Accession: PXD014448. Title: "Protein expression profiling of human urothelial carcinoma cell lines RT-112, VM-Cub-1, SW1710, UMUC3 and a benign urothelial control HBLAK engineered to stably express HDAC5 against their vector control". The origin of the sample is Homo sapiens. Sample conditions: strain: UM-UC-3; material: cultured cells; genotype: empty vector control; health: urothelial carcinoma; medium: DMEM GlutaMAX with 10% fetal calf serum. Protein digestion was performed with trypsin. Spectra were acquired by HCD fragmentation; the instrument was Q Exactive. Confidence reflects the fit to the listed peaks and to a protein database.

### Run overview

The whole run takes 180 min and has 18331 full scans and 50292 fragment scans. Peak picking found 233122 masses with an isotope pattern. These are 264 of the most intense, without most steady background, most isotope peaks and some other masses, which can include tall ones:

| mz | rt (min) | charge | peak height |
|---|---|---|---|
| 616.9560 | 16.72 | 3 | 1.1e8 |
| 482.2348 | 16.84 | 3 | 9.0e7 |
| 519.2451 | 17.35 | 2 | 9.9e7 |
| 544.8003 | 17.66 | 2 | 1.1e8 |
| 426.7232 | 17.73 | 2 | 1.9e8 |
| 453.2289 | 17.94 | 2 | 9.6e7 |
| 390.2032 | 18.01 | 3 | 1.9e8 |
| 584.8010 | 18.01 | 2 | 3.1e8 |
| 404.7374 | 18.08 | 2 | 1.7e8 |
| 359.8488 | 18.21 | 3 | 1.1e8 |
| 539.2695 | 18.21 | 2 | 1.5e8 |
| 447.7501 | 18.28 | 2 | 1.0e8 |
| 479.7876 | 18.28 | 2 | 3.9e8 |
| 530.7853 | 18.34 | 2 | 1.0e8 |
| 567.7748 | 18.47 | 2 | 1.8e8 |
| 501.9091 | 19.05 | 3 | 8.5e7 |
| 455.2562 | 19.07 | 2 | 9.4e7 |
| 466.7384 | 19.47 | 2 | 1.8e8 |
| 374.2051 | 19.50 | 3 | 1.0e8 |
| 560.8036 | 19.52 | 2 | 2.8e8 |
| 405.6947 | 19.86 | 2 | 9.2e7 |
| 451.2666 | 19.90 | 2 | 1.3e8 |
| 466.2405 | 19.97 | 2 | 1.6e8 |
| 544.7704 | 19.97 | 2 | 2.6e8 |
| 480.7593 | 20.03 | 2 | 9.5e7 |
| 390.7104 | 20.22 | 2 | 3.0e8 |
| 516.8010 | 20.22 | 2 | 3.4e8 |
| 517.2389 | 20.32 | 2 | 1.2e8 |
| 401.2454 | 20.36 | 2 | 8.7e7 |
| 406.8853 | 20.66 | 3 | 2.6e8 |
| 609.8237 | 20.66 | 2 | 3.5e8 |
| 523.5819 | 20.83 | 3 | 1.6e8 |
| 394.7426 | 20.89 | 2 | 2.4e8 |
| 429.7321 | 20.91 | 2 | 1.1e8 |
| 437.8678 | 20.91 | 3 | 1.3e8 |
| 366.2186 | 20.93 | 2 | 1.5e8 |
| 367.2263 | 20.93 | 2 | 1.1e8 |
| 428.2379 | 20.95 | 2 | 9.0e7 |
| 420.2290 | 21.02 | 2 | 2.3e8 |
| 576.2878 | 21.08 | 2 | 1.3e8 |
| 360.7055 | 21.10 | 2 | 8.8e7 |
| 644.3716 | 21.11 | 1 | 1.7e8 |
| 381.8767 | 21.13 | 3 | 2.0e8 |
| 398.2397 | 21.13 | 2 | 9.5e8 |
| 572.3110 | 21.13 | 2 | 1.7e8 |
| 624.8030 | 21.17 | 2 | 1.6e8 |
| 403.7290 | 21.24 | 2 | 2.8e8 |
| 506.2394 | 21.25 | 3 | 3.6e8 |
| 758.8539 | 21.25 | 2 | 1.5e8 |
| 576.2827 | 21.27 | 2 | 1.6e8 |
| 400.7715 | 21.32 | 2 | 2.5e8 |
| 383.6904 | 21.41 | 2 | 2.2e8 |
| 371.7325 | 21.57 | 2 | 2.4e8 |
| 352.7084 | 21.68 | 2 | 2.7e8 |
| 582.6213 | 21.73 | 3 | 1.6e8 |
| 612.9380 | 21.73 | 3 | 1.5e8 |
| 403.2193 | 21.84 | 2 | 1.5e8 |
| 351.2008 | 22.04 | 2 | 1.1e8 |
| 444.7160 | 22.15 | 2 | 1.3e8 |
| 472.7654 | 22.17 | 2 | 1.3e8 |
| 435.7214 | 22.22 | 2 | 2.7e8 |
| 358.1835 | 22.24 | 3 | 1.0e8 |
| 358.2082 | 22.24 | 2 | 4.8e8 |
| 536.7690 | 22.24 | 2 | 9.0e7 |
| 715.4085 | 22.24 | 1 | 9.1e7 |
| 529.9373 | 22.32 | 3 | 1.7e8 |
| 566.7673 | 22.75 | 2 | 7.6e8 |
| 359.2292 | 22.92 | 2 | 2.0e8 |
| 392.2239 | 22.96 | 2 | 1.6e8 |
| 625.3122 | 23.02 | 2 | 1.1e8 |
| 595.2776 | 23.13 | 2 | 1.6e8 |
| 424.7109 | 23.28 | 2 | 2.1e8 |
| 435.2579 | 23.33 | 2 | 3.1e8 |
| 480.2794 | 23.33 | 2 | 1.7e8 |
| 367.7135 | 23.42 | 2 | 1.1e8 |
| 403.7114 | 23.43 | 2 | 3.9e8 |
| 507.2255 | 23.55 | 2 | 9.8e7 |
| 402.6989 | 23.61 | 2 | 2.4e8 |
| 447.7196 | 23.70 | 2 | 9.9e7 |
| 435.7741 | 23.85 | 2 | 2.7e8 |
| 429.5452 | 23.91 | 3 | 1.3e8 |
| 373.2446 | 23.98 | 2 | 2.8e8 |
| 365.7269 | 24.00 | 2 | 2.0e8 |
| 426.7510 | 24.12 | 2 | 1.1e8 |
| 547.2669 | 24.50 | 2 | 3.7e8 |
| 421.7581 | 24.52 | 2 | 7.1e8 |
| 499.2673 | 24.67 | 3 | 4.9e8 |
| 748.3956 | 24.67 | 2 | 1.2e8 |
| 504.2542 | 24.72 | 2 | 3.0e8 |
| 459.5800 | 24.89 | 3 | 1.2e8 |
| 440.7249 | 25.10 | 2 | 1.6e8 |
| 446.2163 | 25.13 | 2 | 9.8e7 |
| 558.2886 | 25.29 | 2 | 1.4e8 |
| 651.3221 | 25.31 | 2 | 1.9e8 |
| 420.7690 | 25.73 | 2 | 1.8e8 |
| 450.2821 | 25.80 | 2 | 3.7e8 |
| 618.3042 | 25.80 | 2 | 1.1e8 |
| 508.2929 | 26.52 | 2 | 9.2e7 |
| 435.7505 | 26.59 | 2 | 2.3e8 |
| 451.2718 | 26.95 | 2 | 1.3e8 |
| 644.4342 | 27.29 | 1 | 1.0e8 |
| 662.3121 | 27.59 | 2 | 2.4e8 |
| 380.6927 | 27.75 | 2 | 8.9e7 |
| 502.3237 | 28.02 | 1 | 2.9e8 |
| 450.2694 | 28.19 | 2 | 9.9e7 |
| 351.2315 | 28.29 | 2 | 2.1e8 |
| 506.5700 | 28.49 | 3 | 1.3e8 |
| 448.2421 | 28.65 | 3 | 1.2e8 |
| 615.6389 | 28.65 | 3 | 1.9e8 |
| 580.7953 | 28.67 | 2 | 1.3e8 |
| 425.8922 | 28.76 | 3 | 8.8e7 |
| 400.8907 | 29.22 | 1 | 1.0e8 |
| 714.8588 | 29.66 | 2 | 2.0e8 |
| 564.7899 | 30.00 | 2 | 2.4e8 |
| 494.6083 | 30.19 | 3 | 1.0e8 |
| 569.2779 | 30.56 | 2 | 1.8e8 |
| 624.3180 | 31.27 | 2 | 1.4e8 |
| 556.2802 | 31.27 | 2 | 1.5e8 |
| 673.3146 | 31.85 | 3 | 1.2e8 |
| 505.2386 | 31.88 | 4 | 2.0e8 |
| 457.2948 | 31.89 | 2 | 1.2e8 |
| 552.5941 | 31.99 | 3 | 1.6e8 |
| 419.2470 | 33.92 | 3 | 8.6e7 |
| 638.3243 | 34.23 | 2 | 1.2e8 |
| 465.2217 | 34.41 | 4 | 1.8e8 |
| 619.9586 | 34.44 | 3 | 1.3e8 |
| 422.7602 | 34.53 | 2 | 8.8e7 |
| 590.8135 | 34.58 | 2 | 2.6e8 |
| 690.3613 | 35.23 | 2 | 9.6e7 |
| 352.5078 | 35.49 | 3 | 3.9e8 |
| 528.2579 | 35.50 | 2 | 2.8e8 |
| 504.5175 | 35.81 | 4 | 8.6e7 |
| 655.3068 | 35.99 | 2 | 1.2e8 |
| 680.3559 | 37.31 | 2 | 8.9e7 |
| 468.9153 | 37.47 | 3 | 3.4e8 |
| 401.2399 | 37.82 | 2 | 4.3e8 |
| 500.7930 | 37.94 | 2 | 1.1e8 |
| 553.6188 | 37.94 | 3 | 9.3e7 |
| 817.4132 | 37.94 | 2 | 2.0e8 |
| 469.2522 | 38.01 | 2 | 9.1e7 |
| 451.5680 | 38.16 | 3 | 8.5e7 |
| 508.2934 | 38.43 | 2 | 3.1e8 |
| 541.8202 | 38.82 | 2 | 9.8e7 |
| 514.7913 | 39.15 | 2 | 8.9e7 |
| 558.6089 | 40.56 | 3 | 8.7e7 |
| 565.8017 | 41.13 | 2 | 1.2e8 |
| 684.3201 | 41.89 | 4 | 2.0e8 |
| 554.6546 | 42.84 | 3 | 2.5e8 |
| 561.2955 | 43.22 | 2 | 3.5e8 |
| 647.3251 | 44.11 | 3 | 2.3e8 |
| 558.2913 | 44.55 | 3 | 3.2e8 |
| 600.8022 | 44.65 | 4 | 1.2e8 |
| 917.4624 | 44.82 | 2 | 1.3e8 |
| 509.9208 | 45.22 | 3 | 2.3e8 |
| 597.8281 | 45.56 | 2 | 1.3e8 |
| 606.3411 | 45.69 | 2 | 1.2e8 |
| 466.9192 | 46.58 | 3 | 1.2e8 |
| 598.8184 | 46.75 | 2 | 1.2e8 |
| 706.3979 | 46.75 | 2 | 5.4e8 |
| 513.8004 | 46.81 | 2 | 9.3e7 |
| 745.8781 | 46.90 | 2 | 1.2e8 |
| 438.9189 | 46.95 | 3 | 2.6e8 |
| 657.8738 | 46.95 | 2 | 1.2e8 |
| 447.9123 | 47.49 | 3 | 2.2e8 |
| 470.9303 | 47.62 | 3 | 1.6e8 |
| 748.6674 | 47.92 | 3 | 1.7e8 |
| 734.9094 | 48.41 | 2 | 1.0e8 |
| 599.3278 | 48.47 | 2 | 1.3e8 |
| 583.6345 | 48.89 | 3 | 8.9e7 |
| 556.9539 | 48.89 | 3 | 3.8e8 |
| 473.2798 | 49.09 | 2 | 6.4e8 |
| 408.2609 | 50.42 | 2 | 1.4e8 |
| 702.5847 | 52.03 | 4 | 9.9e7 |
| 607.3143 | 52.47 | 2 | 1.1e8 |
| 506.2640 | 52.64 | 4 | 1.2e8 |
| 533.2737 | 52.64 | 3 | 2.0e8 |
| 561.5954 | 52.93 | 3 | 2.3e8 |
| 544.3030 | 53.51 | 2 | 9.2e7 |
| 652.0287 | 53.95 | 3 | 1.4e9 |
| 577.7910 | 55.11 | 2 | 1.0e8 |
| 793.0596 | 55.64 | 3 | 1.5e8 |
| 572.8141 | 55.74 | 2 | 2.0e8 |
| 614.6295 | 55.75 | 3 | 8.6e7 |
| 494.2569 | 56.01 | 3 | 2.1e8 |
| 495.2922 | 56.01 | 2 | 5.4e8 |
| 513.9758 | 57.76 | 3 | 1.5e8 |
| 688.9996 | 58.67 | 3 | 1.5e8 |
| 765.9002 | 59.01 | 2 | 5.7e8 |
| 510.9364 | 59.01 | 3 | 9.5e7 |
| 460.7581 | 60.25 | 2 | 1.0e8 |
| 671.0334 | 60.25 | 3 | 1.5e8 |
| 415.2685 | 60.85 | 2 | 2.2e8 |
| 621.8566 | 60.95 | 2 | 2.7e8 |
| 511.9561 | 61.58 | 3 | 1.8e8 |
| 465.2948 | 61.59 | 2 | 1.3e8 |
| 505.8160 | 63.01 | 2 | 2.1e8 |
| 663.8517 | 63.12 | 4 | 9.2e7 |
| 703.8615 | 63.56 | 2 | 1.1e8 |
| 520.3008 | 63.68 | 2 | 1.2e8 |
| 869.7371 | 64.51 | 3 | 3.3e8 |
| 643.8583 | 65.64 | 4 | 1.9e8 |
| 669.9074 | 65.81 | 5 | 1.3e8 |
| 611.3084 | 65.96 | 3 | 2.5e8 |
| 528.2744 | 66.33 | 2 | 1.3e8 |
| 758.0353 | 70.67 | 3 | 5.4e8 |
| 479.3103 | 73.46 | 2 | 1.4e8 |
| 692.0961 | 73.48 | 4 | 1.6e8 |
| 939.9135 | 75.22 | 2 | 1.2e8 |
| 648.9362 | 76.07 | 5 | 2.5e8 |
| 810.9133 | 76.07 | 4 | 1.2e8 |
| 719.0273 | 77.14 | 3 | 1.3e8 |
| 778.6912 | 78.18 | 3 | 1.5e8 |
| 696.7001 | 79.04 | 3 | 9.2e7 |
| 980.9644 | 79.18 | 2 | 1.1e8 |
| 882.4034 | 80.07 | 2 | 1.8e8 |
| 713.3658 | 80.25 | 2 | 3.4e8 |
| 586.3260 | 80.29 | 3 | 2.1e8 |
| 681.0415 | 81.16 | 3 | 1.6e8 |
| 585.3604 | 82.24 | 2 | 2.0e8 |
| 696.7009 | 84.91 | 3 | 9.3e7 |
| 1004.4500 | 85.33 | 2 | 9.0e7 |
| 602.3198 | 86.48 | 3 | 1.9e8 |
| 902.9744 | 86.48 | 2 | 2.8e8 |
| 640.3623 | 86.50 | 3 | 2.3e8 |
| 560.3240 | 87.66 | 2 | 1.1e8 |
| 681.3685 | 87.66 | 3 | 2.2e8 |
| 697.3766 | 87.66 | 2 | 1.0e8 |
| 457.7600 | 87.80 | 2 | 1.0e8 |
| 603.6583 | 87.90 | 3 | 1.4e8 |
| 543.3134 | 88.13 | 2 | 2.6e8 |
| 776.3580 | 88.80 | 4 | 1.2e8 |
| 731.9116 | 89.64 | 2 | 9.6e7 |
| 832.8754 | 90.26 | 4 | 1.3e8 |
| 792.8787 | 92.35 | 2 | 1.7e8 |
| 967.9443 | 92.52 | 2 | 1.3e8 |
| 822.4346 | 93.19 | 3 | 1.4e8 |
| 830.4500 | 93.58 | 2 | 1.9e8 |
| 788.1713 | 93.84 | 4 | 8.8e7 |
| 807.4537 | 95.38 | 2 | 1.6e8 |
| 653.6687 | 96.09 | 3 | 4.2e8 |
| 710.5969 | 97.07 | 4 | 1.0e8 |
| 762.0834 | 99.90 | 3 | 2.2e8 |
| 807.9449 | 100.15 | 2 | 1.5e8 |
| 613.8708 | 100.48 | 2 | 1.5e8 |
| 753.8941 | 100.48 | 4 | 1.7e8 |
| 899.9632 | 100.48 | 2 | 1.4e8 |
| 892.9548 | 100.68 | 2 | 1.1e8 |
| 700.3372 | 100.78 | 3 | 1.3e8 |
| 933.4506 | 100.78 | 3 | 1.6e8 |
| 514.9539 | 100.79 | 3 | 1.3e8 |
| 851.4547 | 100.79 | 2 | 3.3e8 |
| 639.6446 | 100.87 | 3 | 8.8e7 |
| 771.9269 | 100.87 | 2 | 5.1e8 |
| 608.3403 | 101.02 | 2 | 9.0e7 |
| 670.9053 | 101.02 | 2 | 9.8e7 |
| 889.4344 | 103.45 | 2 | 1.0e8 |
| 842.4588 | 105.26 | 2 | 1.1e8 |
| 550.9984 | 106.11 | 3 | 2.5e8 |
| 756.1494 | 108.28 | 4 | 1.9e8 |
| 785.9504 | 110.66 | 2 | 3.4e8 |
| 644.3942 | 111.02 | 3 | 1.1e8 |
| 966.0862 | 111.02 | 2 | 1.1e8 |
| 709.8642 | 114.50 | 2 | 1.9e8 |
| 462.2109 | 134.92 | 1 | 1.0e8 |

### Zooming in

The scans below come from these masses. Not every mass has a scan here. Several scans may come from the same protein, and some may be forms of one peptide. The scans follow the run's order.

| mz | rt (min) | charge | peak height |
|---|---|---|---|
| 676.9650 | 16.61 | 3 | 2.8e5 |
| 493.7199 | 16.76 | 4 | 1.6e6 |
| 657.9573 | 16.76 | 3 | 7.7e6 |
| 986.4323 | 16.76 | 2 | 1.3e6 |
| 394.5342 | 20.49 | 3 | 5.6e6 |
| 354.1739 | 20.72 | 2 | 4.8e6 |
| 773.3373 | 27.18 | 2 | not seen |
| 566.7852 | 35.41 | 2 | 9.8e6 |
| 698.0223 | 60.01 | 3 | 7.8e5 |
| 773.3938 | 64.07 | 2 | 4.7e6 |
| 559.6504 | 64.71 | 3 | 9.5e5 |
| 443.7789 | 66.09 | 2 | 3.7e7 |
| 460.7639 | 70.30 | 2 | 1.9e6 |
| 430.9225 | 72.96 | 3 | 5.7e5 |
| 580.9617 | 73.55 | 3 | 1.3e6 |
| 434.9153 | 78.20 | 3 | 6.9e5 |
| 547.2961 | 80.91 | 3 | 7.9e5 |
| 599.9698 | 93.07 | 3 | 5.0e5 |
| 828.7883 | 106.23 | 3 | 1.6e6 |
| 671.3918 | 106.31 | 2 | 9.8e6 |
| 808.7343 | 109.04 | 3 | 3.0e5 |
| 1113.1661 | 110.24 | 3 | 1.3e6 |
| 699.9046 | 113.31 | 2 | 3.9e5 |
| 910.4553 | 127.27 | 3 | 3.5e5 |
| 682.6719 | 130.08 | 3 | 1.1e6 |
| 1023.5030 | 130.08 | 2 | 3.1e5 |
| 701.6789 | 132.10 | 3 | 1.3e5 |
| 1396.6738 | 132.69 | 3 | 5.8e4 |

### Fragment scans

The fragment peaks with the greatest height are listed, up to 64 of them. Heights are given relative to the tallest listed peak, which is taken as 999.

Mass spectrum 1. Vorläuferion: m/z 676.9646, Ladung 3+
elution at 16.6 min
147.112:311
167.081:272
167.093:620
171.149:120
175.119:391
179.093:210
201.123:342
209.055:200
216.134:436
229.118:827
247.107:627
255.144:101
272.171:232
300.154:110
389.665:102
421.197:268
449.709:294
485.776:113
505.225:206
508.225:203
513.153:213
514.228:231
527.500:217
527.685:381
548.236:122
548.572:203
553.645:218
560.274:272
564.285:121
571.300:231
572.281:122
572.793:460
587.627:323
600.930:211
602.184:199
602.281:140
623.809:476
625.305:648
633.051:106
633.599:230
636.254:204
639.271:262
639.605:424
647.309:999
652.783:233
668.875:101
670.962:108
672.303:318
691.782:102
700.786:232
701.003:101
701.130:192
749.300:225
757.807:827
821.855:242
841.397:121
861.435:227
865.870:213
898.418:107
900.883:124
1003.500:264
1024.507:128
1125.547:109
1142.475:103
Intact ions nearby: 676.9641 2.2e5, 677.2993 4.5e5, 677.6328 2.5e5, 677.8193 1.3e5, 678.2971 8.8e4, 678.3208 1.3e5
Rank 1: IDASKNEEDEGH(cam)SNSSPR
Est. probability: 0.90
Source protein: Heterogeneous nuclear ribonucleoprotein D0 (HNRNPD, Q14103)
Explained peaks: 175.119 (y1); 201.123 (a2); 229.118 (b2); 255.144 (y2-NH3); 272.171 (y2); 300.154 (b3); 421.197 (y7 2+); 449.709 (y8 2+); 505.225 (y9-H2O 2+); 514.228 (y9 2+); 560.274 (y5); 600.930 (y16 3+); 636.254 (y11 2+); 639.271 (y17 3+); 639.605 (y17 3+ M+1); 647.309 (y6); 670.962 (precursor-H2O 3+); 691.782 (b12 2+); 700.786 (y12 2+); 749.300 (y13-NH3 2+); 757.807 (y13 2+); 821.855 (y14 2+); 841.397 (y7); 898.418 (y8); 900.883 (y16 2+); 1142.475 (y10)

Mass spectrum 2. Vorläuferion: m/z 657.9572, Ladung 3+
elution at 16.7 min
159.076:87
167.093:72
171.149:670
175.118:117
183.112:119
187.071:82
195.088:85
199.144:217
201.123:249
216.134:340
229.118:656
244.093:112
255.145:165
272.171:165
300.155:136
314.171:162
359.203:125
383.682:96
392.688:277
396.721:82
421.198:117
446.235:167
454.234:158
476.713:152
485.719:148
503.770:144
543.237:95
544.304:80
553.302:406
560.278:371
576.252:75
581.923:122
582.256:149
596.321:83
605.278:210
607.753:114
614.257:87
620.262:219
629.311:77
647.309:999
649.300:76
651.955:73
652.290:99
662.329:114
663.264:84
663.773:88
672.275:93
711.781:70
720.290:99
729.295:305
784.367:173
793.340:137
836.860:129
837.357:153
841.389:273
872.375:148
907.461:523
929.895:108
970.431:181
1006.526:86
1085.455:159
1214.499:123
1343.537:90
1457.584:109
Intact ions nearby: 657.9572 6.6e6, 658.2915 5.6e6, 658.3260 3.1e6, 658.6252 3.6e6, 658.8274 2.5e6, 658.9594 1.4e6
Against scan 1, this peptide measures about 57.02 Da lighter. The peaks in common include that scan's b2, b3, y1, y2, y5 and y6. Shifted by that mass, divided by the ion's charge: scan 1's y7 to 784.367, y7 2+ to 392.688, y8 to 841.389, y8 2+ to 421.198, y9 2+ to 485.719.
Rank 1: IDASKNEEDEGHSNSSPR
Est. probability: 0.99
Source protein: Heterogeneous nuclear ribonucleoprotein D0 (HNRNPD, Q14103)
Explained peaks: 159.076 (AS internal); 167.093 (GH-CO internal); 175.118 (y1); 187.071 (DA internal); 195.088 (GH internal); 201.123 (a2); 216.134 (SK internal); 229.118 (b2); 244.093 (NE internal); 255.145 (y2-NH3); 272.171 (y2); 300.155 (b3); 359.203 (y3); 383.682 (y7-H2O 2+); 392.688 (y7 2+); 421.198 (y8 2+); 446.235 (y4); 476.713 (y9-H2O 2+); 485.719 (y9 2+); 543.237 (y10 2+); 560.278 (y5); 581.923 (y16 3+); 582.256 (y16 3+ M+1); 607.753 (y11 2+); 620.262 (y17 3+); 647.309 (y6); 651.955 (precursor-H2O 3+); 652.290 (precursor-H2O 3+ M+1); 663.264 (y12-H2O 2+); 672.275 (y12 2+); 720.290 (y13-H2O 2+); 729.295 (y13 2+); 784.367 (y7); 793.340 (y14 2+); 836.860 (y15 2+); 837.357 (y15 2+ M+1); 841.389 (y8); 872.375 (y16 2+); 929.895 (y17 2+); 970.431 (y9); 1085.455 (y10); 1214.499 (y11); 1343.537 (y12); 1457.584 (y13)

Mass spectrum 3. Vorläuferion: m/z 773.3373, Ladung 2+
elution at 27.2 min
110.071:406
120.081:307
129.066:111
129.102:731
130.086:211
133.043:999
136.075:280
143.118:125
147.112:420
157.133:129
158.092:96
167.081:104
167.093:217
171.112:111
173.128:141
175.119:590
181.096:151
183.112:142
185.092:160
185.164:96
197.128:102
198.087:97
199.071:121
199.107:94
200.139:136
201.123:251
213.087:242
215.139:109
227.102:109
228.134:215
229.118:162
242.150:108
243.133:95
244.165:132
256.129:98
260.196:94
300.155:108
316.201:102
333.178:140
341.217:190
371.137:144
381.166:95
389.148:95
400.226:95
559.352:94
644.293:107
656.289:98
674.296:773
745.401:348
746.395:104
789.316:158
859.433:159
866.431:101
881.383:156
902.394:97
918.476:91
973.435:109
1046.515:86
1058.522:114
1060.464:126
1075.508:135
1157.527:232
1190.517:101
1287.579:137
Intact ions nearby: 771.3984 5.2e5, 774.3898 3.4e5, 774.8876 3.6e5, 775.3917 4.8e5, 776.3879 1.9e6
Rank 1: EVC(cam)PSAIDPEDGEK
Est. probability: 0.99
Source protein: Autophagy protein 5 (ATG5, Q9H1Y0)
Explained peaks: 129.102 (y1-H2O); 130.086 (y1-NH3); 133.043 (Imm-C(cam)); 147.112 (y1); 201.123 (a2); 229.118 (b2); 256.129 (PSA internal); 300.155 (AID internal); 333.178 (y3); 371.137 (b3-H2O); 389.148 (b3); 656.289 (y6-H2O); 674.296 (y6); 789.316 (y7); 902.394 (y8); 973.435 (y9); 1060.464 (y10); 1157.527 (y11)

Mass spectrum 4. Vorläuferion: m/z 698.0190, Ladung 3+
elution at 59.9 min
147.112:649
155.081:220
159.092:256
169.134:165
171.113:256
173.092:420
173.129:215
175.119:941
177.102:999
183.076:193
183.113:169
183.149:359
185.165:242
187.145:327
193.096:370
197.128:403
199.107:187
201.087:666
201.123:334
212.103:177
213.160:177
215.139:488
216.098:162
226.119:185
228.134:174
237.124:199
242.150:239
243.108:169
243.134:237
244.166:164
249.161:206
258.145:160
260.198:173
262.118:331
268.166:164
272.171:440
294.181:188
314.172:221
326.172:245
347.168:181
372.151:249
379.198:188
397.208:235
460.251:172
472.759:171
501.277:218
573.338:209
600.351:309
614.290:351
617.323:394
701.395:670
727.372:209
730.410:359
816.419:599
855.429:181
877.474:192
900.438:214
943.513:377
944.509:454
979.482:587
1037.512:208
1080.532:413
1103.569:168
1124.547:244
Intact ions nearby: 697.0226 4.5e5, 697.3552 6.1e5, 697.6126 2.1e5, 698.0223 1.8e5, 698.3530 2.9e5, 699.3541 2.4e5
Rank 1: (cam)-GKENQLQLSC(cam)FINQEVK
Est. probability: 0.60
Alternatives: GK(cam)ENQLQLSC(cam)FINQEVK, 0.10
Source protein: Ubiquitin carboxyl-terminal hydrolase 14 (USP14, P54578), if the peptide is right
Explained peaks, assuming the first: 147.112 (y1); 226.119 (b2-NH3); 614.290 (b5); 617.323 (y5); 727.372 (b6); 730.410 (y6); 855.429 (b7); 877.474 (y7); 1037.512 (y8); 1124.547 (y9)

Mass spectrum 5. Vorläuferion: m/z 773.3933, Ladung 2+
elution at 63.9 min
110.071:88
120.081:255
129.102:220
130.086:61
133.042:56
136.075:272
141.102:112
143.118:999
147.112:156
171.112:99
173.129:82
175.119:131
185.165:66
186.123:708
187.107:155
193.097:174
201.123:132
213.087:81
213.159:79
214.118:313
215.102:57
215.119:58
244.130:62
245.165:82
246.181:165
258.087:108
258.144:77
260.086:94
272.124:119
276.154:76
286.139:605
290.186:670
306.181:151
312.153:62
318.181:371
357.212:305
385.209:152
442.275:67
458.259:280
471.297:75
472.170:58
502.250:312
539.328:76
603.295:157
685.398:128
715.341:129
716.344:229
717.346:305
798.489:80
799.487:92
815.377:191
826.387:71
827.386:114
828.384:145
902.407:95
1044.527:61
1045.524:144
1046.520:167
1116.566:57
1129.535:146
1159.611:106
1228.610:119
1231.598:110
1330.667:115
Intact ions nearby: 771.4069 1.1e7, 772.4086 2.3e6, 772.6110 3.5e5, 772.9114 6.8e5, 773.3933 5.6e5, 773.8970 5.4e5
Rank 1: (cam)-IFVGGLSPDTPEEK
Est. probability: 0.85
Source protein: Heterogeneous nuclear ribonucleoprotein D0 (HNRNPD, Q14103)
Explained peaks: 120.081 (Imm-F); 129.102 (y1-H2O); 130.086 (y1-NH3); 143.118 (a1); 147.112 (y1); 171.112 (b1); 214.118 (VGG internal); 215.119 (VGG internal M+1); 258.144 (y2-H2O); 276.154 (y2); 290.186 (a2); 318.181 (b2); 502.250 (y4); 603.295 (y5); 815.377 (y7); 902.407 (y8); 1044.527 (b10); 1129.535 (y11); 1228.610 (y12)

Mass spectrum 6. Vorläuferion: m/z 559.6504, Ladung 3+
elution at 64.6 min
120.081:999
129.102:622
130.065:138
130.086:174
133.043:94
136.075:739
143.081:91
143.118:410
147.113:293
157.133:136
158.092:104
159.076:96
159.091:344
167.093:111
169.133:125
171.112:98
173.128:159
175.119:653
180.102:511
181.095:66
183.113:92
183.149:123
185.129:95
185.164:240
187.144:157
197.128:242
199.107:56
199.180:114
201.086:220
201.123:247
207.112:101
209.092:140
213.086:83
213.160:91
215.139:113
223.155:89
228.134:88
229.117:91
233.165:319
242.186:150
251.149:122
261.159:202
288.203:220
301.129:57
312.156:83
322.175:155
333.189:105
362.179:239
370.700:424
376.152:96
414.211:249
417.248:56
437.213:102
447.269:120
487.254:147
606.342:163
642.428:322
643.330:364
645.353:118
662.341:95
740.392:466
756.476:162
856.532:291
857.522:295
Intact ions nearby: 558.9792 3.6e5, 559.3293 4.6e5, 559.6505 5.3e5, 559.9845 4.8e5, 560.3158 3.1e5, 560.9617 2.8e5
Rank 1: LYHILTPVPPEELR
Est. probability: 0.90
Source protein: Polynucleotide 5'-hydroxyl-kinase NOL9 (NOL9, Q5SY16)
Explained peaks: 136.075 (Imm-Y); 158.092 (y1-NH3); 175.119 (y1); 288.203 (y2); 322.175 (y5 2+); 370.700 (y6 2+); 414.211 (b3); 417.248 (y3); 643.330 (y5); 740.392 (y6)

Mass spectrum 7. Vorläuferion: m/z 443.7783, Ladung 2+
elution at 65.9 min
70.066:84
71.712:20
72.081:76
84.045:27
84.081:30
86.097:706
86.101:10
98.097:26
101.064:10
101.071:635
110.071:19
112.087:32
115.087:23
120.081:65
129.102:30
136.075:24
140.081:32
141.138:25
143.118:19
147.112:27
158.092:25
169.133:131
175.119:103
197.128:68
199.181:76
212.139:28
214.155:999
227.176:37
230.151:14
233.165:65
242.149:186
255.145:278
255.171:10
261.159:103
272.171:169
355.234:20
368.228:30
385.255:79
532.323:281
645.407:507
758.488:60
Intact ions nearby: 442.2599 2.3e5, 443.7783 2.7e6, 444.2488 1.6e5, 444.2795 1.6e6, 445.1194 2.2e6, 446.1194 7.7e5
Rank 1: QILLPFR
Est. probability: 0.45
Source protein: 2-oxoglutarate dehydrogenase complex component E1 (OGDH, Q02218) (or a close relative), if the peptide is right
Explained peaks: 70.066 (Imm-P); 84.045 (Imm-Q-NH3); 86.097 (Imm-L/I); 101.071 (a1); 112.087 (Imm-R-NH3); 120.081 (Imm-F); 158.092 (y1-NH3); 175.119 (y1); 199.181 (IL-CO internal); 214.155 (a2); 227.176 (IL internal); 242.149 (b2); 355.234 (b3); 532.323 (y4); 645.407 (y5); 758.488 (y6)

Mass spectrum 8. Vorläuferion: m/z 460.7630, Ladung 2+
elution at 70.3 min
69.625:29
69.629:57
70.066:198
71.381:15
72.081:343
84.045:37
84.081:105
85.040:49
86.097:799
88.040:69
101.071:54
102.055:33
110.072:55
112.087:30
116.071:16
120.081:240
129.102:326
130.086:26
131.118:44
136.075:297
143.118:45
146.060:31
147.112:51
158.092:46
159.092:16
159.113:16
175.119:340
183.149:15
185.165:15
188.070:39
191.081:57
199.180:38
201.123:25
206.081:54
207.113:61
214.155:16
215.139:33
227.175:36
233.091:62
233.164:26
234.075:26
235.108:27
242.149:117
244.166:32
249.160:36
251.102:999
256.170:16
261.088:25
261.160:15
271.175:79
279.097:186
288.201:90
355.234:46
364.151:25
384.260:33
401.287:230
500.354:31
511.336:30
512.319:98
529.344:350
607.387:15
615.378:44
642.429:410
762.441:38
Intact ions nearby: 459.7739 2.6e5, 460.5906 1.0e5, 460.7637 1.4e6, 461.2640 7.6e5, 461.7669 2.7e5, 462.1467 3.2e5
Rank 1: DYLQLLR
Est. probability: 0.99
Source protein: SLC35A4 upstream open reading frame protein (SLC35A4, L0R6Q1)
Explained peaks: 84.045 (Imm-Q-NH3); 86.097 (Imm-L/I); 88.040 (a1); 101.071 (Imm-Q); 112.087 (Imm-R-NH3); 136.075 (Imm-Y); 158.092 (y1-NH3); 175.119 (y1); 199.180 (LL-CO internal); 214.155 (LQ-CO internal); 227.175 (LL internal); 242.149 (LQ internal); 251.102 (a2); 261.088 (b2-H2O); 271.175 (y2-NH3); 279.097 (b2); 288.201 (y2); 355.234 (LQL internal); 384.260 (y3-NH3); 401.287 (y3); 511.336 (y4-H2O); 512.319 (y4-NH3); 529.344 (y4); 642.429 (y5)

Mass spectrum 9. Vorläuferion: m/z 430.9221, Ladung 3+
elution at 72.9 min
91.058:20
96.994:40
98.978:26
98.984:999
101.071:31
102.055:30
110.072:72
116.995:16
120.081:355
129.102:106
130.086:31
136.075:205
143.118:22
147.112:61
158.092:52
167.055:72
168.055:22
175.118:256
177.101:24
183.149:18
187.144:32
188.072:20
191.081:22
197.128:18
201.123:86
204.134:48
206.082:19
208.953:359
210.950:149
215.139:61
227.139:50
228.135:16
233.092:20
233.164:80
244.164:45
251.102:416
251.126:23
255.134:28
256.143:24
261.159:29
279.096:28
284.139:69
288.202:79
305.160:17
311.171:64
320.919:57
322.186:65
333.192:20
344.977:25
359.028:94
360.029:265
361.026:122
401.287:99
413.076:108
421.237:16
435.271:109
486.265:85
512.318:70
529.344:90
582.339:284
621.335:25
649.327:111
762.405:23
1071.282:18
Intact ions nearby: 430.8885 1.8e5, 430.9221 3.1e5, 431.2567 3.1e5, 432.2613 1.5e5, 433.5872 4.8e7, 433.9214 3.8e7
Relative to scan 8, the neutral mass is about 370.23 Da heavier. Recurring here: scan 8's y1, y2, y3 and y4. Moved by the same mass: scan 8's b2 to 649.327 (b5 here).
Rank 1: TLRDYLQLLR
Est. probability: 0.99
Source protein: SLC35A4 upstream open reading frame protein (SLC35A4, L0R6Q1)
Explained peaks: 101.071 (Imm-Q); 136.075 (Imm-Y); 158.092 (y1-NH3); 175.118 (y1); 187.144 (a2); 197.128 (b2-H2O); 215.139 (b2); 288.202 (y2); 401.287 (y3); 486.265 (b4); 512.318 (y4-NH3); 529.344 (y4); 621.335 (a5); 649.327 (b5); 762.405 (b6)

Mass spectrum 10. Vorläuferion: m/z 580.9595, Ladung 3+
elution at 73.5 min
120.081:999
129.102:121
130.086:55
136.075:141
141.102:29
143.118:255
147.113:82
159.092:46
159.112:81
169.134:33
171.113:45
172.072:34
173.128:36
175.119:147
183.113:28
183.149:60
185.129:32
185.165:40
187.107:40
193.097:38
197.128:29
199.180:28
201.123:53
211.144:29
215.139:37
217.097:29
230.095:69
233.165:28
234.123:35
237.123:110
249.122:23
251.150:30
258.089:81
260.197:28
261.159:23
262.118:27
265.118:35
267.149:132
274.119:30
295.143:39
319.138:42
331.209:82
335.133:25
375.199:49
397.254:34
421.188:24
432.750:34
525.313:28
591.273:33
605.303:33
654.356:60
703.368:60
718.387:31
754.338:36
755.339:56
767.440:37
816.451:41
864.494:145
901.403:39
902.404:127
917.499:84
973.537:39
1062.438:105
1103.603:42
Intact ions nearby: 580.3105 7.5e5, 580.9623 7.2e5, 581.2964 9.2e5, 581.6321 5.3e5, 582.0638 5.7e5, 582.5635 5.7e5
Rank 1: FFTYGNFPLEQHLK
Est. probability: 0.90
Source protein: Presequence protease, mitochondrial (PITRM1, Q5JRX3)
Explained peaks: 120.081 (Imm-F); 129.102 (y1-H2O); 130.086 (y1-NH3); 136.075 (Imm-Y); 147.113 (y1); 172.072 (GN internal); 183.149 (PL-CO internal); 211.144 (PL internal); 234.123 (NF-CO internal); 237.123 (TY-CO internal); 249.122 (FT internal); 251.150 (HL internal); 260.197 (y2); 262.118 (NF internal); 265.118 (TY internal); 267.149 (a2); 295.143 (b2); 319.138 (GNF internal); 335.133 (YGN internal); 397.254 (y3); 432.750 (y7 2+); 525.313 (y4); 605.303 (PLEQH internal); 654.356 (y5); 718.387 (PLEQHL internal); 767.440 (y6); 864.494 (y7)
Likely interfering peptide: GIFNGFSVTLKEDGVR (3+, m/z 580.31): 171.113 (b2); 175.119 (y1); 331.209 (y3); 703.368 (y6); 816.451 (y7); 917.499 (y8); 1103.603 (y10)

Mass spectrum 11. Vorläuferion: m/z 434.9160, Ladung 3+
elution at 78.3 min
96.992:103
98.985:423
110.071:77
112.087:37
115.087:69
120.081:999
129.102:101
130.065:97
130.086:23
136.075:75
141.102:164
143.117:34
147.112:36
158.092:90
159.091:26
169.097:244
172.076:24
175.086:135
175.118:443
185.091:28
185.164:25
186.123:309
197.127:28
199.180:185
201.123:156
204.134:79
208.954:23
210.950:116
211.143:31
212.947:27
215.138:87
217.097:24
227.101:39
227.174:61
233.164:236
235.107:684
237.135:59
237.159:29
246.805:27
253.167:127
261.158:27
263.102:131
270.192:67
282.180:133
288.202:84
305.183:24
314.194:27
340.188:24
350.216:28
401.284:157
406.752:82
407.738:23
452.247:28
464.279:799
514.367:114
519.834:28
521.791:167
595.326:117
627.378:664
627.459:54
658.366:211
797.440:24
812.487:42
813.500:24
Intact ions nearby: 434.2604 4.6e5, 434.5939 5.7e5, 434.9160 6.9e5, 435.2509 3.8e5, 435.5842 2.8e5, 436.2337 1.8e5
Rank 1: LFDIRPIWSR
Est. probability: 0.99
Source protein: General transcription factor 3C polypeptide 5 (GTF3C5, Q9Y5Q8)
Explained peaks: 112.087 (Imm-R-NH3); 120.081 (Imm-F); 158.092 (y1-NH3); 159.091 (Imm-W); 175.118 (y1); 233.164 (a2); 261.158 (b2); 407.738 (y6 2+); 464.279 (y7 2+); 521.791 (y8 2+); 595.326 (y9 2+); 658.366 (y5); 797.440 (y6-NH3)

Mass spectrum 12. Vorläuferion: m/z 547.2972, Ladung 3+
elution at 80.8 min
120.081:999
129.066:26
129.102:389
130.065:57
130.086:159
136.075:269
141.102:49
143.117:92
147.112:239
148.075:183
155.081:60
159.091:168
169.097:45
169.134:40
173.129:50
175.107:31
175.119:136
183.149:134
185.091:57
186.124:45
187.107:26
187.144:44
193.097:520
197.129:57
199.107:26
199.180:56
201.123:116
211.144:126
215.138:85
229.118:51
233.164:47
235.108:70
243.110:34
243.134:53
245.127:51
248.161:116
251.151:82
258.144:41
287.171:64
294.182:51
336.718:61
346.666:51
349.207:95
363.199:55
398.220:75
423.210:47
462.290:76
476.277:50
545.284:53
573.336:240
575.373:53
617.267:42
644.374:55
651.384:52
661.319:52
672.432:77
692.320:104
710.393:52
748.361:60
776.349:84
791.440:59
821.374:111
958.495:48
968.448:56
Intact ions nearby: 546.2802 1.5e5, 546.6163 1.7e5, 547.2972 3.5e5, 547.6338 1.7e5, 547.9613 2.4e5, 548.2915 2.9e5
Rank 1: (cam)-YSLRDEFPLLTTK
Est. probability: 0.85
Source protein: Thymidylate synthase (TYMS, P04818)
Explained peaks: 120.081 (Imm-F); 129.102 (y1-H2O); 130.086 (y1-NH3); 136.075 (Imm-Y); 147.112 (y1); 173.129 (SL-CO internal); 175.107 (y3 2+); 183.149 (PL-CO internal); 187.144 (LT-CO internal); 193.097 (a1); 197.129 (LT-H2O internal); 201.123 (SL internal); 211.144 (PL internal); 215.138 (LT internal); 245.127 (FP internal); 248.161 (y2); 336.718 (y6 2+); 346.666 (b5 2+); 349.207 (y3); 462.290 (y4); 575.373 (y5); 672.432 (y6); 710.393 (y12 2+); 821.374 (b6); 968.448 (b7)

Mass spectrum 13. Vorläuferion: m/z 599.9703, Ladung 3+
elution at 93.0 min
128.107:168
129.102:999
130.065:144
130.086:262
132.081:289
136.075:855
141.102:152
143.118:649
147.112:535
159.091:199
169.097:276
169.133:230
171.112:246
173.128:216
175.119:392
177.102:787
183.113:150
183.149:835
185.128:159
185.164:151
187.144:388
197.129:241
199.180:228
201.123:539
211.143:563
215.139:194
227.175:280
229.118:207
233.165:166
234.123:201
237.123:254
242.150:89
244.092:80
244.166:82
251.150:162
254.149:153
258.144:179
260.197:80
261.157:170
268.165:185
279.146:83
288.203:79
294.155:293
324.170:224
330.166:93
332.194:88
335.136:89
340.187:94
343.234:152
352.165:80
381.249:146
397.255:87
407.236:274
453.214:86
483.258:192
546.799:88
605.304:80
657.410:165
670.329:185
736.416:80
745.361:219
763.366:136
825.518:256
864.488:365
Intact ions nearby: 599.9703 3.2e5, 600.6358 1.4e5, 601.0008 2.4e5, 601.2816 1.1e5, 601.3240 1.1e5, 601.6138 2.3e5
Rank 1: (cam)-FFTYGNFPLEQHLK
Est. probability: 0.40
Source protein: Presequence protease, mitochondrial (PITRM1, Q5JRX3), if the peptide is right
Explained peaks: 129.102 (y1-H2O); 130.086 (y1-NH3); 136.075 (Imm-Y); 147.112 (y1); 177.102 (a1); 260.197 (y2); 324.170 (a2); 335.136 (YGN internal); 340.187 (PLE internal); 352.165 (b2); 397.255 (y3); 453.214 (b3); 605.304 (PLEQH internal); 864.488 (y7)

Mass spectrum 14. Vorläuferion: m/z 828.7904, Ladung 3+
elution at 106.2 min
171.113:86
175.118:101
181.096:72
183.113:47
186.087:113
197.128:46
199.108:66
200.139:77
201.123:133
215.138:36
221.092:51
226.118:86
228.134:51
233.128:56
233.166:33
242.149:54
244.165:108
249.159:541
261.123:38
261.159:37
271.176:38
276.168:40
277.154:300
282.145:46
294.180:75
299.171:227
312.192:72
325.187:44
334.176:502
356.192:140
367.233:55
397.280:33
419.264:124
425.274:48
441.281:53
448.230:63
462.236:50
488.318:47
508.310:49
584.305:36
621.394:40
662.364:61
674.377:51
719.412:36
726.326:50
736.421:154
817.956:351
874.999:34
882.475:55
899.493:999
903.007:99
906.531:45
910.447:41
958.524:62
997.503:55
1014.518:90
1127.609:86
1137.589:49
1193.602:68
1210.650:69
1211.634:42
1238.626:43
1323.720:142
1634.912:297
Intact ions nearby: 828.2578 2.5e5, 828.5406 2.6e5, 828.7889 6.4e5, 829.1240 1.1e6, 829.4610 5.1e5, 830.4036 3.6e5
Rank 1: LYGIQGIPTLIM(cam)LDPQGEVITR
Est. probability: 0.15
Alternatives: (cam)-LYGIQGIPTLIMLDPQGEVITR, 0.10
Source protein: Nucleoredoxin (NXN, Q6DKJ4), if the peptide is right
Explained peaks, assuming the first: 171.113 (GI internal); 175.118 (y1); 181.096 (PT-H2O internal); 186.087 (QG internal); 197.128 (TL-H2O internal); 199.108 (PT internal); 215.138 (TL internal); 221.092 (YG internal); 226.118 (PQ internal); 242.149 (IQ internal); 249.159 (a2); 276.168 (y2); 277.154 (b2); 294.180 (IPT-H2O internal); 299.171 (GIQ internal); 312.192 (IPT internal); 334.176 (b3); 356.192 (GIQG internal); 425.274 (IPTL internal); 462.236 (YGIQ internal); 488.318 (y4); 674.377 (y6); 899.493 (y8); 1014.518 (y9); 1127.609 (y10)

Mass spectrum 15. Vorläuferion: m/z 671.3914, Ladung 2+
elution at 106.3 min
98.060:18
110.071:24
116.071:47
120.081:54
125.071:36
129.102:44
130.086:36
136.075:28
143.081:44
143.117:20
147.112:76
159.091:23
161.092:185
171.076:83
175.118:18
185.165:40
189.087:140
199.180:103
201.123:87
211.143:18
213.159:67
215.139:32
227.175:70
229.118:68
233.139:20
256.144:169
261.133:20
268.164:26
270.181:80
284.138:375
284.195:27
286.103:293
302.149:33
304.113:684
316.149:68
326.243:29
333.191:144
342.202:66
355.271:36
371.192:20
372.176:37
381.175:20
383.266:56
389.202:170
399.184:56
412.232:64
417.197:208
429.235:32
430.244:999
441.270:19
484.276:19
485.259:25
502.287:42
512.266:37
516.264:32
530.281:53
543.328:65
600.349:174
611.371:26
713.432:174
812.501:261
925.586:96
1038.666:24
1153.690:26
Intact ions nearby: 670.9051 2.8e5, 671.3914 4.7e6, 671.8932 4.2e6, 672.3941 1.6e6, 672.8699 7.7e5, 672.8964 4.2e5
Rank 1: TSDLIVLGLPWK
Est. probability: 0.99
Source protein: TAR DNA-binding protein 43 (TARDBP, Q13148)
Explained peaks: 129.102 (y1-H2O); 130.086 (y1-NH3); 147.112 (y1); 159.091 (Imm-W); 161.092 (a2); 171.076 (b2-H2O); 185.165 (IV-CO internal); 189.087 (b2); 199.180 (LI-CO internal); 201.123 (DL-CO internal); 211.143 (LP internal); 213.159 (IV internal); 227.175 (LI internal); 229.118 (DL internal); 256.144 (PW-CO internal); 268.164 (GLP internal); 270.181 (VLG internal); 284.138 (PW internal); 284.195 (LGL internal); 286.103 (b3-H2O); 304.113 (b3); 316.149 (SDL internal); 326.243 (LIV internal); 333.191 (y2); 342.202 (DLI internal); 383.266 (IVLG internal); 389.202 (a4); 399.184 (b4-H2O); 412.232 (y3-H2O); 417.197 (b4); 429.235 (SDLI internal); 430.244 (y3); 441.270 (DLIV internal); 502.287 (a5); 512.266 (b5-H2O); 530.281 (b5); 543.328 (y4); 600.349 (y5); 713.432 (y6); 812.501 (y7); 925.586 (y8); 1038.666 (y9); 1153.690 (y10)

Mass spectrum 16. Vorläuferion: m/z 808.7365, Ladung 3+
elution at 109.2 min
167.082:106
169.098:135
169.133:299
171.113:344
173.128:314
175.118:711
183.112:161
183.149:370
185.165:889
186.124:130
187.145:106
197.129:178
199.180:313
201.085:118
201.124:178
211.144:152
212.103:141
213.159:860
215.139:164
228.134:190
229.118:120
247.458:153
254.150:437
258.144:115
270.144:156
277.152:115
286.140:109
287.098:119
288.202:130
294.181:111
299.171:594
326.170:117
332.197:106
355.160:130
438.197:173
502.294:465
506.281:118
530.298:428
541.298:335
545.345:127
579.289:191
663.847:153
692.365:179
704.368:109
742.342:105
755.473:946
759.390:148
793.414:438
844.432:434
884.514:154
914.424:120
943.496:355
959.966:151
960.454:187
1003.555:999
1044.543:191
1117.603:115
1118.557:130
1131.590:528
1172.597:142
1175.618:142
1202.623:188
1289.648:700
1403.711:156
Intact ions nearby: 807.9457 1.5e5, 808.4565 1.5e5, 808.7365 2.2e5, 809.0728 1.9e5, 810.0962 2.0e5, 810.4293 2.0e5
Rank 1: (cam)-LQLEYC(cam)SLSAASC(cam)EPLASVLR
Est. probability: 0.85
Source protein: Ribonuclease inhibitor (RNH1, P13489)
Explained peaks: 171.113 (b1); 175.118 (y1); 258.144 (ASV internal); 288.202 (y2); 299.171 (b2); 541.298 (b4); 545.345 (y5); 704.368 (b5); 755.473 (y7); 884.514 (y8); 1044.543 (y9); 1118.557 (y20-H2O 2+); 1131.590 (y10); 1202.623 (y11)

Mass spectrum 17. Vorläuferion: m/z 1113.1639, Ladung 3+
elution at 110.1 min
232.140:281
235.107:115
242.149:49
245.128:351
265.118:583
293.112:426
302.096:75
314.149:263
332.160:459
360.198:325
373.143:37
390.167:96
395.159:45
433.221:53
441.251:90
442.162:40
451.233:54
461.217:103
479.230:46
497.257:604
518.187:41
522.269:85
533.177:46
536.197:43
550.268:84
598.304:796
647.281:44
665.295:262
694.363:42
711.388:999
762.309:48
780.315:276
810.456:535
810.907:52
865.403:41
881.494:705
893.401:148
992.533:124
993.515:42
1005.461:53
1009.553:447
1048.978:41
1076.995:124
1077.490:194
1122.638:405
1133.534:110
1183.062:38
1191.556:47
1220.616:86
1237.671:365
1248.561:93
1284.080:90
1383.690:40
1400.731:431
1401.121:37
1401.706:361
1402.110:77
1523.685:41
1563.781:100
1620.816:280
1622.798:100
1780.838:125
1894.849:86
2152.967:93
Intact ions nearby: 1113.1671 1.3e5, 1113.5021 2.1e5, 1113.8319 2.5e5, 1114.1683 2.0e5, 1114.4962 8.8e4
Rank 1: YEPFSFADDIGSNNC(cam)GYYDLQAVLTHQGR
Est. probability: 0.99
Source protein: Ubiquitin carboxyl-terminal hydrolase 14 (USP14, P54578)
Explained peaks: 232.140 (y2); 235.107 (FS internal); 242.149 (LQ internal); 245.128 (PF internal); 265.118 (a2); 293.112 (b2); 302.096 (ADD internal); 314.149 (PFS-H2O internal); 332.160 (PFS internal); 360.198 (y3); 373.143 (GSNN internal); 390.167 (b3); 441.251 (y8 2+); 442.162 (YYD internal); 479.230 (PFSF internal); 497.257 (y4); 550.268 (PFSFA internal); 598.304 (y5); 665.295 (PFSFAD internal); 694.363 (y6-NH3); 711.388 (y6); 810.456 (y7); 810.907 (y14 2+); 881.494 (y8); 992.533 (y9-NH3); 1009.553 (y9); 1076.995 (y19 2+); 1077.490 (y19 2+ M+1); 1122.638 (y10); 1133.534 (y20 2+); 1237.671 (y11); 1248.561 (y22 2+); 1284.080 (y23 2+); 1383.690 (y12-NH3); 1400.731 (y12); 1401.121 (y25 2+); 1563.781 (y13); 1620.816 (y14); 1780.838 (y15); 2152.967 (y19)

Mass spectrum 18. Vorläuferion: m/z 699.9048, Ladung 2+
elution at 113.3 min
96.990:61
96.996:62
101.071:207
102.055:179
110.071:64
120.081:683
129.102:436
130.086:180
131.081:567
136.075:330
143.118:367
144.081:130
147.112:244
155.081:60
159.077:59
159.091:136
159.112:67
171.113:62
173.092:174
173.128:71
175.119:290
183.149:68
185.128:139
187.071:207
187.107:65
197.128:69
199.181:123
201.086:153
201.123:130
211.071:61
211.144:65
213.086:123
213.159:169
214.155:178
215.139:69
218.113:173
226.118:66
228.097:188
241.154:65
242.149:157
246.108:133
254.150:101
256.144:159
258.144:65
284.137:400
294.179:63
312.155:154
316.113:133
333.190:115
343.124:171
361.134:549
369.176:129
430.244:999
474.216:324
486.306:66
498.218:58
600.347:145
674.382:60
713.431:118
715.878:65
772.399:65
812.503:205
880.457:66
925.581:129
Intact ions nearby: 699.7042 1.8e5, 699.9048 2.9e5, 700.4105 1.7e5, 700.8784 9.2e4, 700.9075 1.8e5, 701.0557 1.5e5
Against scan 15, the neutral mass is about 57.03 Da heavier. Recurring here: that scan's y1, y2, y3, y5, y6, y7 and y8. Shifted by that mass: scan 15's b2 to 246.108, b3 to 361.134, b4 to 474.216.
Rank 1: (cam)-TSDLIVLGLPWK
Est. probability: 0.90
Source protein: TAR DNA-binding protein 43 (TARDBP, Q13148)
Explained peaks: 129.102 (y1-H2O); 130.086 (y1-NH3); 131.081 (a1); 147.112 (y1); 159.077 (b1); 159.091 (Imm-W); 218.113 (a2); 228.097 (b2-H2O); 246.108 (b2); 333.190 (y2); 343.124 (b3-H2O); 361.134 (b3); 430.244 (y3); 474.216 (b4); 600.347 (y5); 713.431 (y6); 812.503 (y7); 925.581 (y8)

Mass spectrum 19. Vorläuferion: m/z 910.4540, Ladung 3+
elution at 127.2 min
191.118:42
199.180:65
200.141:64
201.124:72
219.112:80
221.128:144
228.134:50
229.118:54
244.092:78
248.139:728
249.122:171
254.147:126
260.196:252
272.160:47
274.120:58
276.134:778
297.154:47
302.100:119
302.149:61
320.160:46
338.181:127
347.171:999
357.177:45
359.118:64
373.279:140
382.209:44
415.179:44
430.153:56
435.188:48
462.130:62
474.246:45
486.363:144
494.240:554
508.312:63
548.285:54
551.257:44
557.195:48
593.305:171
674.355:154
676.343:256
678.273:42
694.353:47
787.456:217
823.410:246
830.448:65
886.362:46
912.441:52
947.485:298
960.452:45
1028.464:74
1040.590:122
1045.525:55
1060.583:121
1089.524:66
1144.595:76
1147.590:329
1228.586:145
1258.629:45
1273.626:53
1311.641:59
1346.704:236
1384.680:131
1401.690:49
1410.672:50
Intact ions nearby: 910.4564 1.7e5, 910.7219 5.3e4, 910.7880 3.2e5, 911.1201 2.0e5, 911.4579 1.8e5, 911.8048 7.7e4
Rank 1: (cam)-AFAFVTFADDQIAQSLC(cam)GEDLIIK
Est. probability: 0.75
Source protein: TAR DNA-binding protein 43 (TARDBP, Q13148), if the peptide is right
Explained peaks: 191.118 (FA-CO internal); 201.124 (VT internal); 219.112 (FA internal); 221.128 (TF-CO internal); 229.118 (DL internal); 244.092 (DQ internal); 248.139 (a2); 249.122 (TF internal); 260.196 (y2); 274.120 (LC(cam) internal); 276.134 (b2); 302.100 (ADD internal); 302.149 (TFA-H2O internal); 320.160 (TFA internal); 347.171 (b3); 357.177 (DQI internal); 359.118 (DDQ internal); 373.279 (y3); 415.179 (GEDL internal); 430.153 (ADDQ internal); 435.188 (TFAD internal); 462.130 (C(cam)GED internal); 474.246 (y8 2+); 486.363 (y4); 494.240 (b4); 593.305 (b5); 676.343 (b6-H2O); 694.353 (b6); 787.456 (y7); 823.410 (b7-H2O); 947.485 (y8); 1147.590 (y10); 1258.629 (y11-NH3); 1346.704 (y12)

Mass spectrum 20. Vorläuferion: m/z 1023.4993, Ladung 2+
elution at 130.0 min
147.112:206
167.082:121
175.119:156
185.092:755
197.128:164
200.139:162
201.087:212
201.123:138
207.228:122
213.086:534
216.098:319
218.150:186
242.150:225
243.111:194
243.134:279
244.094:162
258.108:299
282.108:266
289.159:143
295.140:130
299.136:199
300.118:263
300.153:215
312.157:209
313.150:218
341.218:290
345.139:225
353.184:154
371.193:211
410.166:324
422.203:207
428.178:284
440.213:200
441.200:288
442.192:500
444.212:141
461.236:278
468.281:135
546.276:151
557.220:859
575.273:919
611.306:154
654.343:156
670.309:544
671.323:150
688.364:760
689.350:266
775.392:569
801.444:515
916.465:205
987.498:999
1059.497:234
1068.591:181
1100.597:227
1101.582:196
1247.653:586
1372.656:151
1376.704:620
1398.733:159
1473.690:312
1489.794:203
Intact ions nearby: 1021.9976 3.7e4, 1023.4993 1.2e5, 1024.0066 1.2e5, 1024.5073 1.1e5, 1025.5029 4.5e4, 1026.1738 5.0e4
Rank 1: DPSQELEFIADILNQDAK
Est. probability: 0.90
Source protein: Protein farnesyltransferase/geranylgeranyltransferase type-1 subunit alpha (FNTA, P49354)
Explained peaks: 147.112 (y1); 185.092 (a2); 200.139 (y2-H2O); 201.123 (y2-NH3); 213.086 (b2); 216.098 (SQ internal); 218.150 (y2); 243.111 (NQ internal); 243.134 (EL internal); 244.094 (QD internal); 258.108 (QE internal); 282.108 (b3-H2O); 295.140 (PSQ-H2O internal); 300.118 (b3); 300.153 (IAD internal); 313.150 (PSQ internal); 341.218 (ILN internal); 345.139 (SQE internal); 353.184 (QEL-H2O internal); 371.193 (QEL internal); 410.166 (b4-H2O); 428.178 (b4); 442.192 (PSQE internal); 444.212 (y4-NH3); 461.236 (y4); 557.220 (b5); 575.273 (y5); 670.309 (b6); 671.323 (y6-NH3); 688.364 (y6); 801.444 (y7); 916.465 (y8); 987.498 (y9); 1059.497 (b9); 1100.597 (y10); 1247.653 (y11); 1376.704 (y12); 1489.794 (y13)

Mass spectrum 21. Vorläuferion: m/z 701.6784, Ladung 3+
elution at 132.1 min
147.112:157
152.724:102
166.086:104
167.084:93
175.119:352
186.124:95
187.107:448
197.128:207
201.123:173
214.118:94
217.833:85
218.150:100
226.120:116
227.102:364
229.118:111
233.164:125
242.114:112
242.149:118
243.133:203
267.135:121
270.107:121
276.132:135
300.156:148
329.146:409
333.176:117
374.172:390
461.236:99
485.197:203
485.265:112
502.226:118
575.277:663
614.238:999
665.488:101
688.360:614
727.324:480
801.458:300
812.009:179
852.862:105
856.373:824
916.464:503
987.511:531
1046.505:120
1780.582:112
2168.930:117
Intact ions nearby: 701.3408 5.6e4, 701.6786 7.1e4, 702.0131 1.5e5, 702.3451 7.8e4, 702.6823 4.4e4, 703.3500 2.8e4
Compared with scan 20, the neutral mass is about 57.03 Da heavier. Shared peaks include scan 20's y1, y2, y4, y5, y6, y8 and y9. Moved by the same mass: that scan's b4 to 485.197, b5 to 614.238, b6 to 727.324.
Rank 1: (cam)-DPSQELEFIADILNQDAK
Est. probability: 0.75
Source protein: Protein farnesyltransferase/geranylgeranyltransferase type-1 subunit alpha (FNTA, P49354), if the peptide is right
Explained peaks: 147.112 (y1); 201.123 (y2-NH3); 218.150 (y2); 229.118 (DI internal); 242.114 (a2); 243.133 (EL internal); 270.107 (b2); 300.156 (IAD internal); 329.146 (a3); 333.176 (y3); 461.236 (y4); 485.197 (b4); 575.277 (y5); 614.238 (b5); 688.360 (y6); 727.324 (b6); 856.373 (b7); 916.464 (y8); 987.511 (y9)

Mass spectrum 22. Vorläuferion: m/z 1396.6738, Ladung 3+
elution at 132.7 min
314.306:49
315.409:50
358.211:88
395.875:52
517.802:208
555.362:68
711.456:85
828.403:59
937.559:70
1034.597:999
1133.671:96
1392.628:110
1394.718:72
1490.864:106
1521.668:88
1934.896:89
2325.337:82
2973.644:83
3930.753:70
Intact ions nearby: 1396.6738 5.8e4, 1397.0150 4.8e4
Rank 1: YQALFHDFIDAAEWEDIIN(deam)EC(cam)DPLFVPPEGVPLGLR selected as M+1
Est. probability: 0.35
Alternatives: YQALFHDFIDAAEWEDIINEC(cam)DPLFVPPEGVPLGLR selected as M+2, 0.10; YQ(deam)ALFHDFIDAAEWEDIINEC(cam)DPLFVPPEGVPLGLR selected as M+1, 0.10
Source protein: Deubiquitinating protein VCPIP1 (VCPIP1, Q96JH7), if the peptide is right
Explained peaks, assuming the first: 358.211 (PLF internal); 517.802 (y10 2+); 555.362 (y5); 711.456 (y7); 937.559 (y9); 1034.597 (y10); 1133.671 (y11); 1490.864 (y14)

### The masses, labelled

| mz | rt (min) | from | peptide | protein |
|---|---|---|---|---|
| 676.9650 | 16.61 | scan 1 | IDASKNEEDEGH(cam)SNSSPR | HNRNPD |
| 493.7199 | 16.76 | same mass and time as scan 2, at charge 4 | IDASKNEEDEGHSNSSPR | HNRNPD |
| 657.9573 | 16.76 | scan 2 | IDASKNEEDEGHSNSSPR | HNRNPD |
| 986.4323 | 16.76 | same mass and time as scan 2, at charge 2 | IDASKNEEDEGHSNSSPR | HNRNPD |
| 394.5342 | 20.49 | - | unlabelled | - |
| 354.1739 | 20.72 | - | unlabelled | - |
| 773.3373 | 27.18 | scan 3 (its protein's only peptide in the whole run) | EVC(cam)PSAIDPEDGEK | ATG5 (rests on one peptide) |
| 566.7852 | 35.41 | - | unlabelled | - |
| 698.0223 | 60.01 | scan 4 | (cam)-GKENQLQLSC(cam)FINQEVK (uncertain) | USP14, if the peptide is right |
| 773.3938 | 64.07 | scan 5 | (cam)-IFVGGLSPDTPEEK | HNRNPD |
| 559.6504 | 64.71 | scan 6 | LYHILTPVPPEELR | NOL9 |
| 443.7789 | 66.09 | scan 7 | QILLPFR (only a guess) | OGDH (or a close relative), if the peptide is right |
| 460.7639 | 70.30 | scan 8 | DYLQLLR | SLC35A4 |
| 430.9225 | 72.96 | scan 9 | TLRDYLQLLR | SLC35A4 |
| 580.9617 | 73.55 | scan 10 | FFTYGNFPLEQHLK | PITRM1 |
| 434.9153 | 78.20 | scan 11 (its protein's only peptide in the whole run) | LFDIRPIWSR | GTF3C5 (rests on one peptide) |
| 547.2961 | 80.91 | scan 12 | (cam)-YSLRDEFPLLTTK | TYMS |
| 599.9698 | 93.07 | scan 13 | (cam)-FFTYGNFPLEQHLK (only a guess) | PITRM1, if the peptide is right |
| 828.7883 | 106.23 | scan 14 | LYGIQGIPTLIM(cam)LDPQGEVITR (only a guess) | NXN, if the peptide is right |
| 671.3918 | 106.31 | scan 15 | TSDLIVLGLPWK | TARDBP |
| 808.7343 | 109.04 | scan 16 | (cam)-LQLEYC(cam)SLSAASC(cam)EPLASVLR | RNH1 |
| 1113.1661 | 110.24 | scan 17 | YEPFSFADDIGSNNC(cam)GYYDLQAVLTHQGR | USP14 |
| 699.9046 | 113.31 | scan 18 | (cam)-TSDLIVLGLPWK | TARDBP |
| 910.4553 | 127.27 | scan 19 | (cam)-AFAFVTFADDQIAQSLC(cam)GEDLIIK (uncertain) | TARDBP, if the peptide is right |
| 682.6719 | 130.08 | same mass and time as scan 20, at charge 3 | DPSQELEFIADILNQDAK | FNTA |
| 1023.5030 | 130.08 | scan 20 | DPSQELEFIADILNQDAK | FNTA |
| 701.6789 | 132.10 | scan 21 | (cam)-DPSQELEFIADILNQDAK (uncertain) | FNTA, if the peptide is right |
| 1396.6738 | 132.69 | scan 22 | YQALFHDFIDAAEWEDIIN(deam)EC(cam)DPLFVPPEGVPLGLR selected as M+1 (only a guess) | VCPIP1, if the peptide is right |

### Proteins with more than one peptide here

- Scans 1, 2 and 5: 2 peptides of Heterogeneous nuclear ribonucleoprotein D0 (HNRNPD, Q14103). These scans cover residues 68-85 and 184-197 of its 355 residues.
- Scans 8 and 9: 2 peptides of SLC35A4 upstream open reading frame protein (SLC35A4, L0R6Q1). These scans cover residues 90-99 of its 103 residues.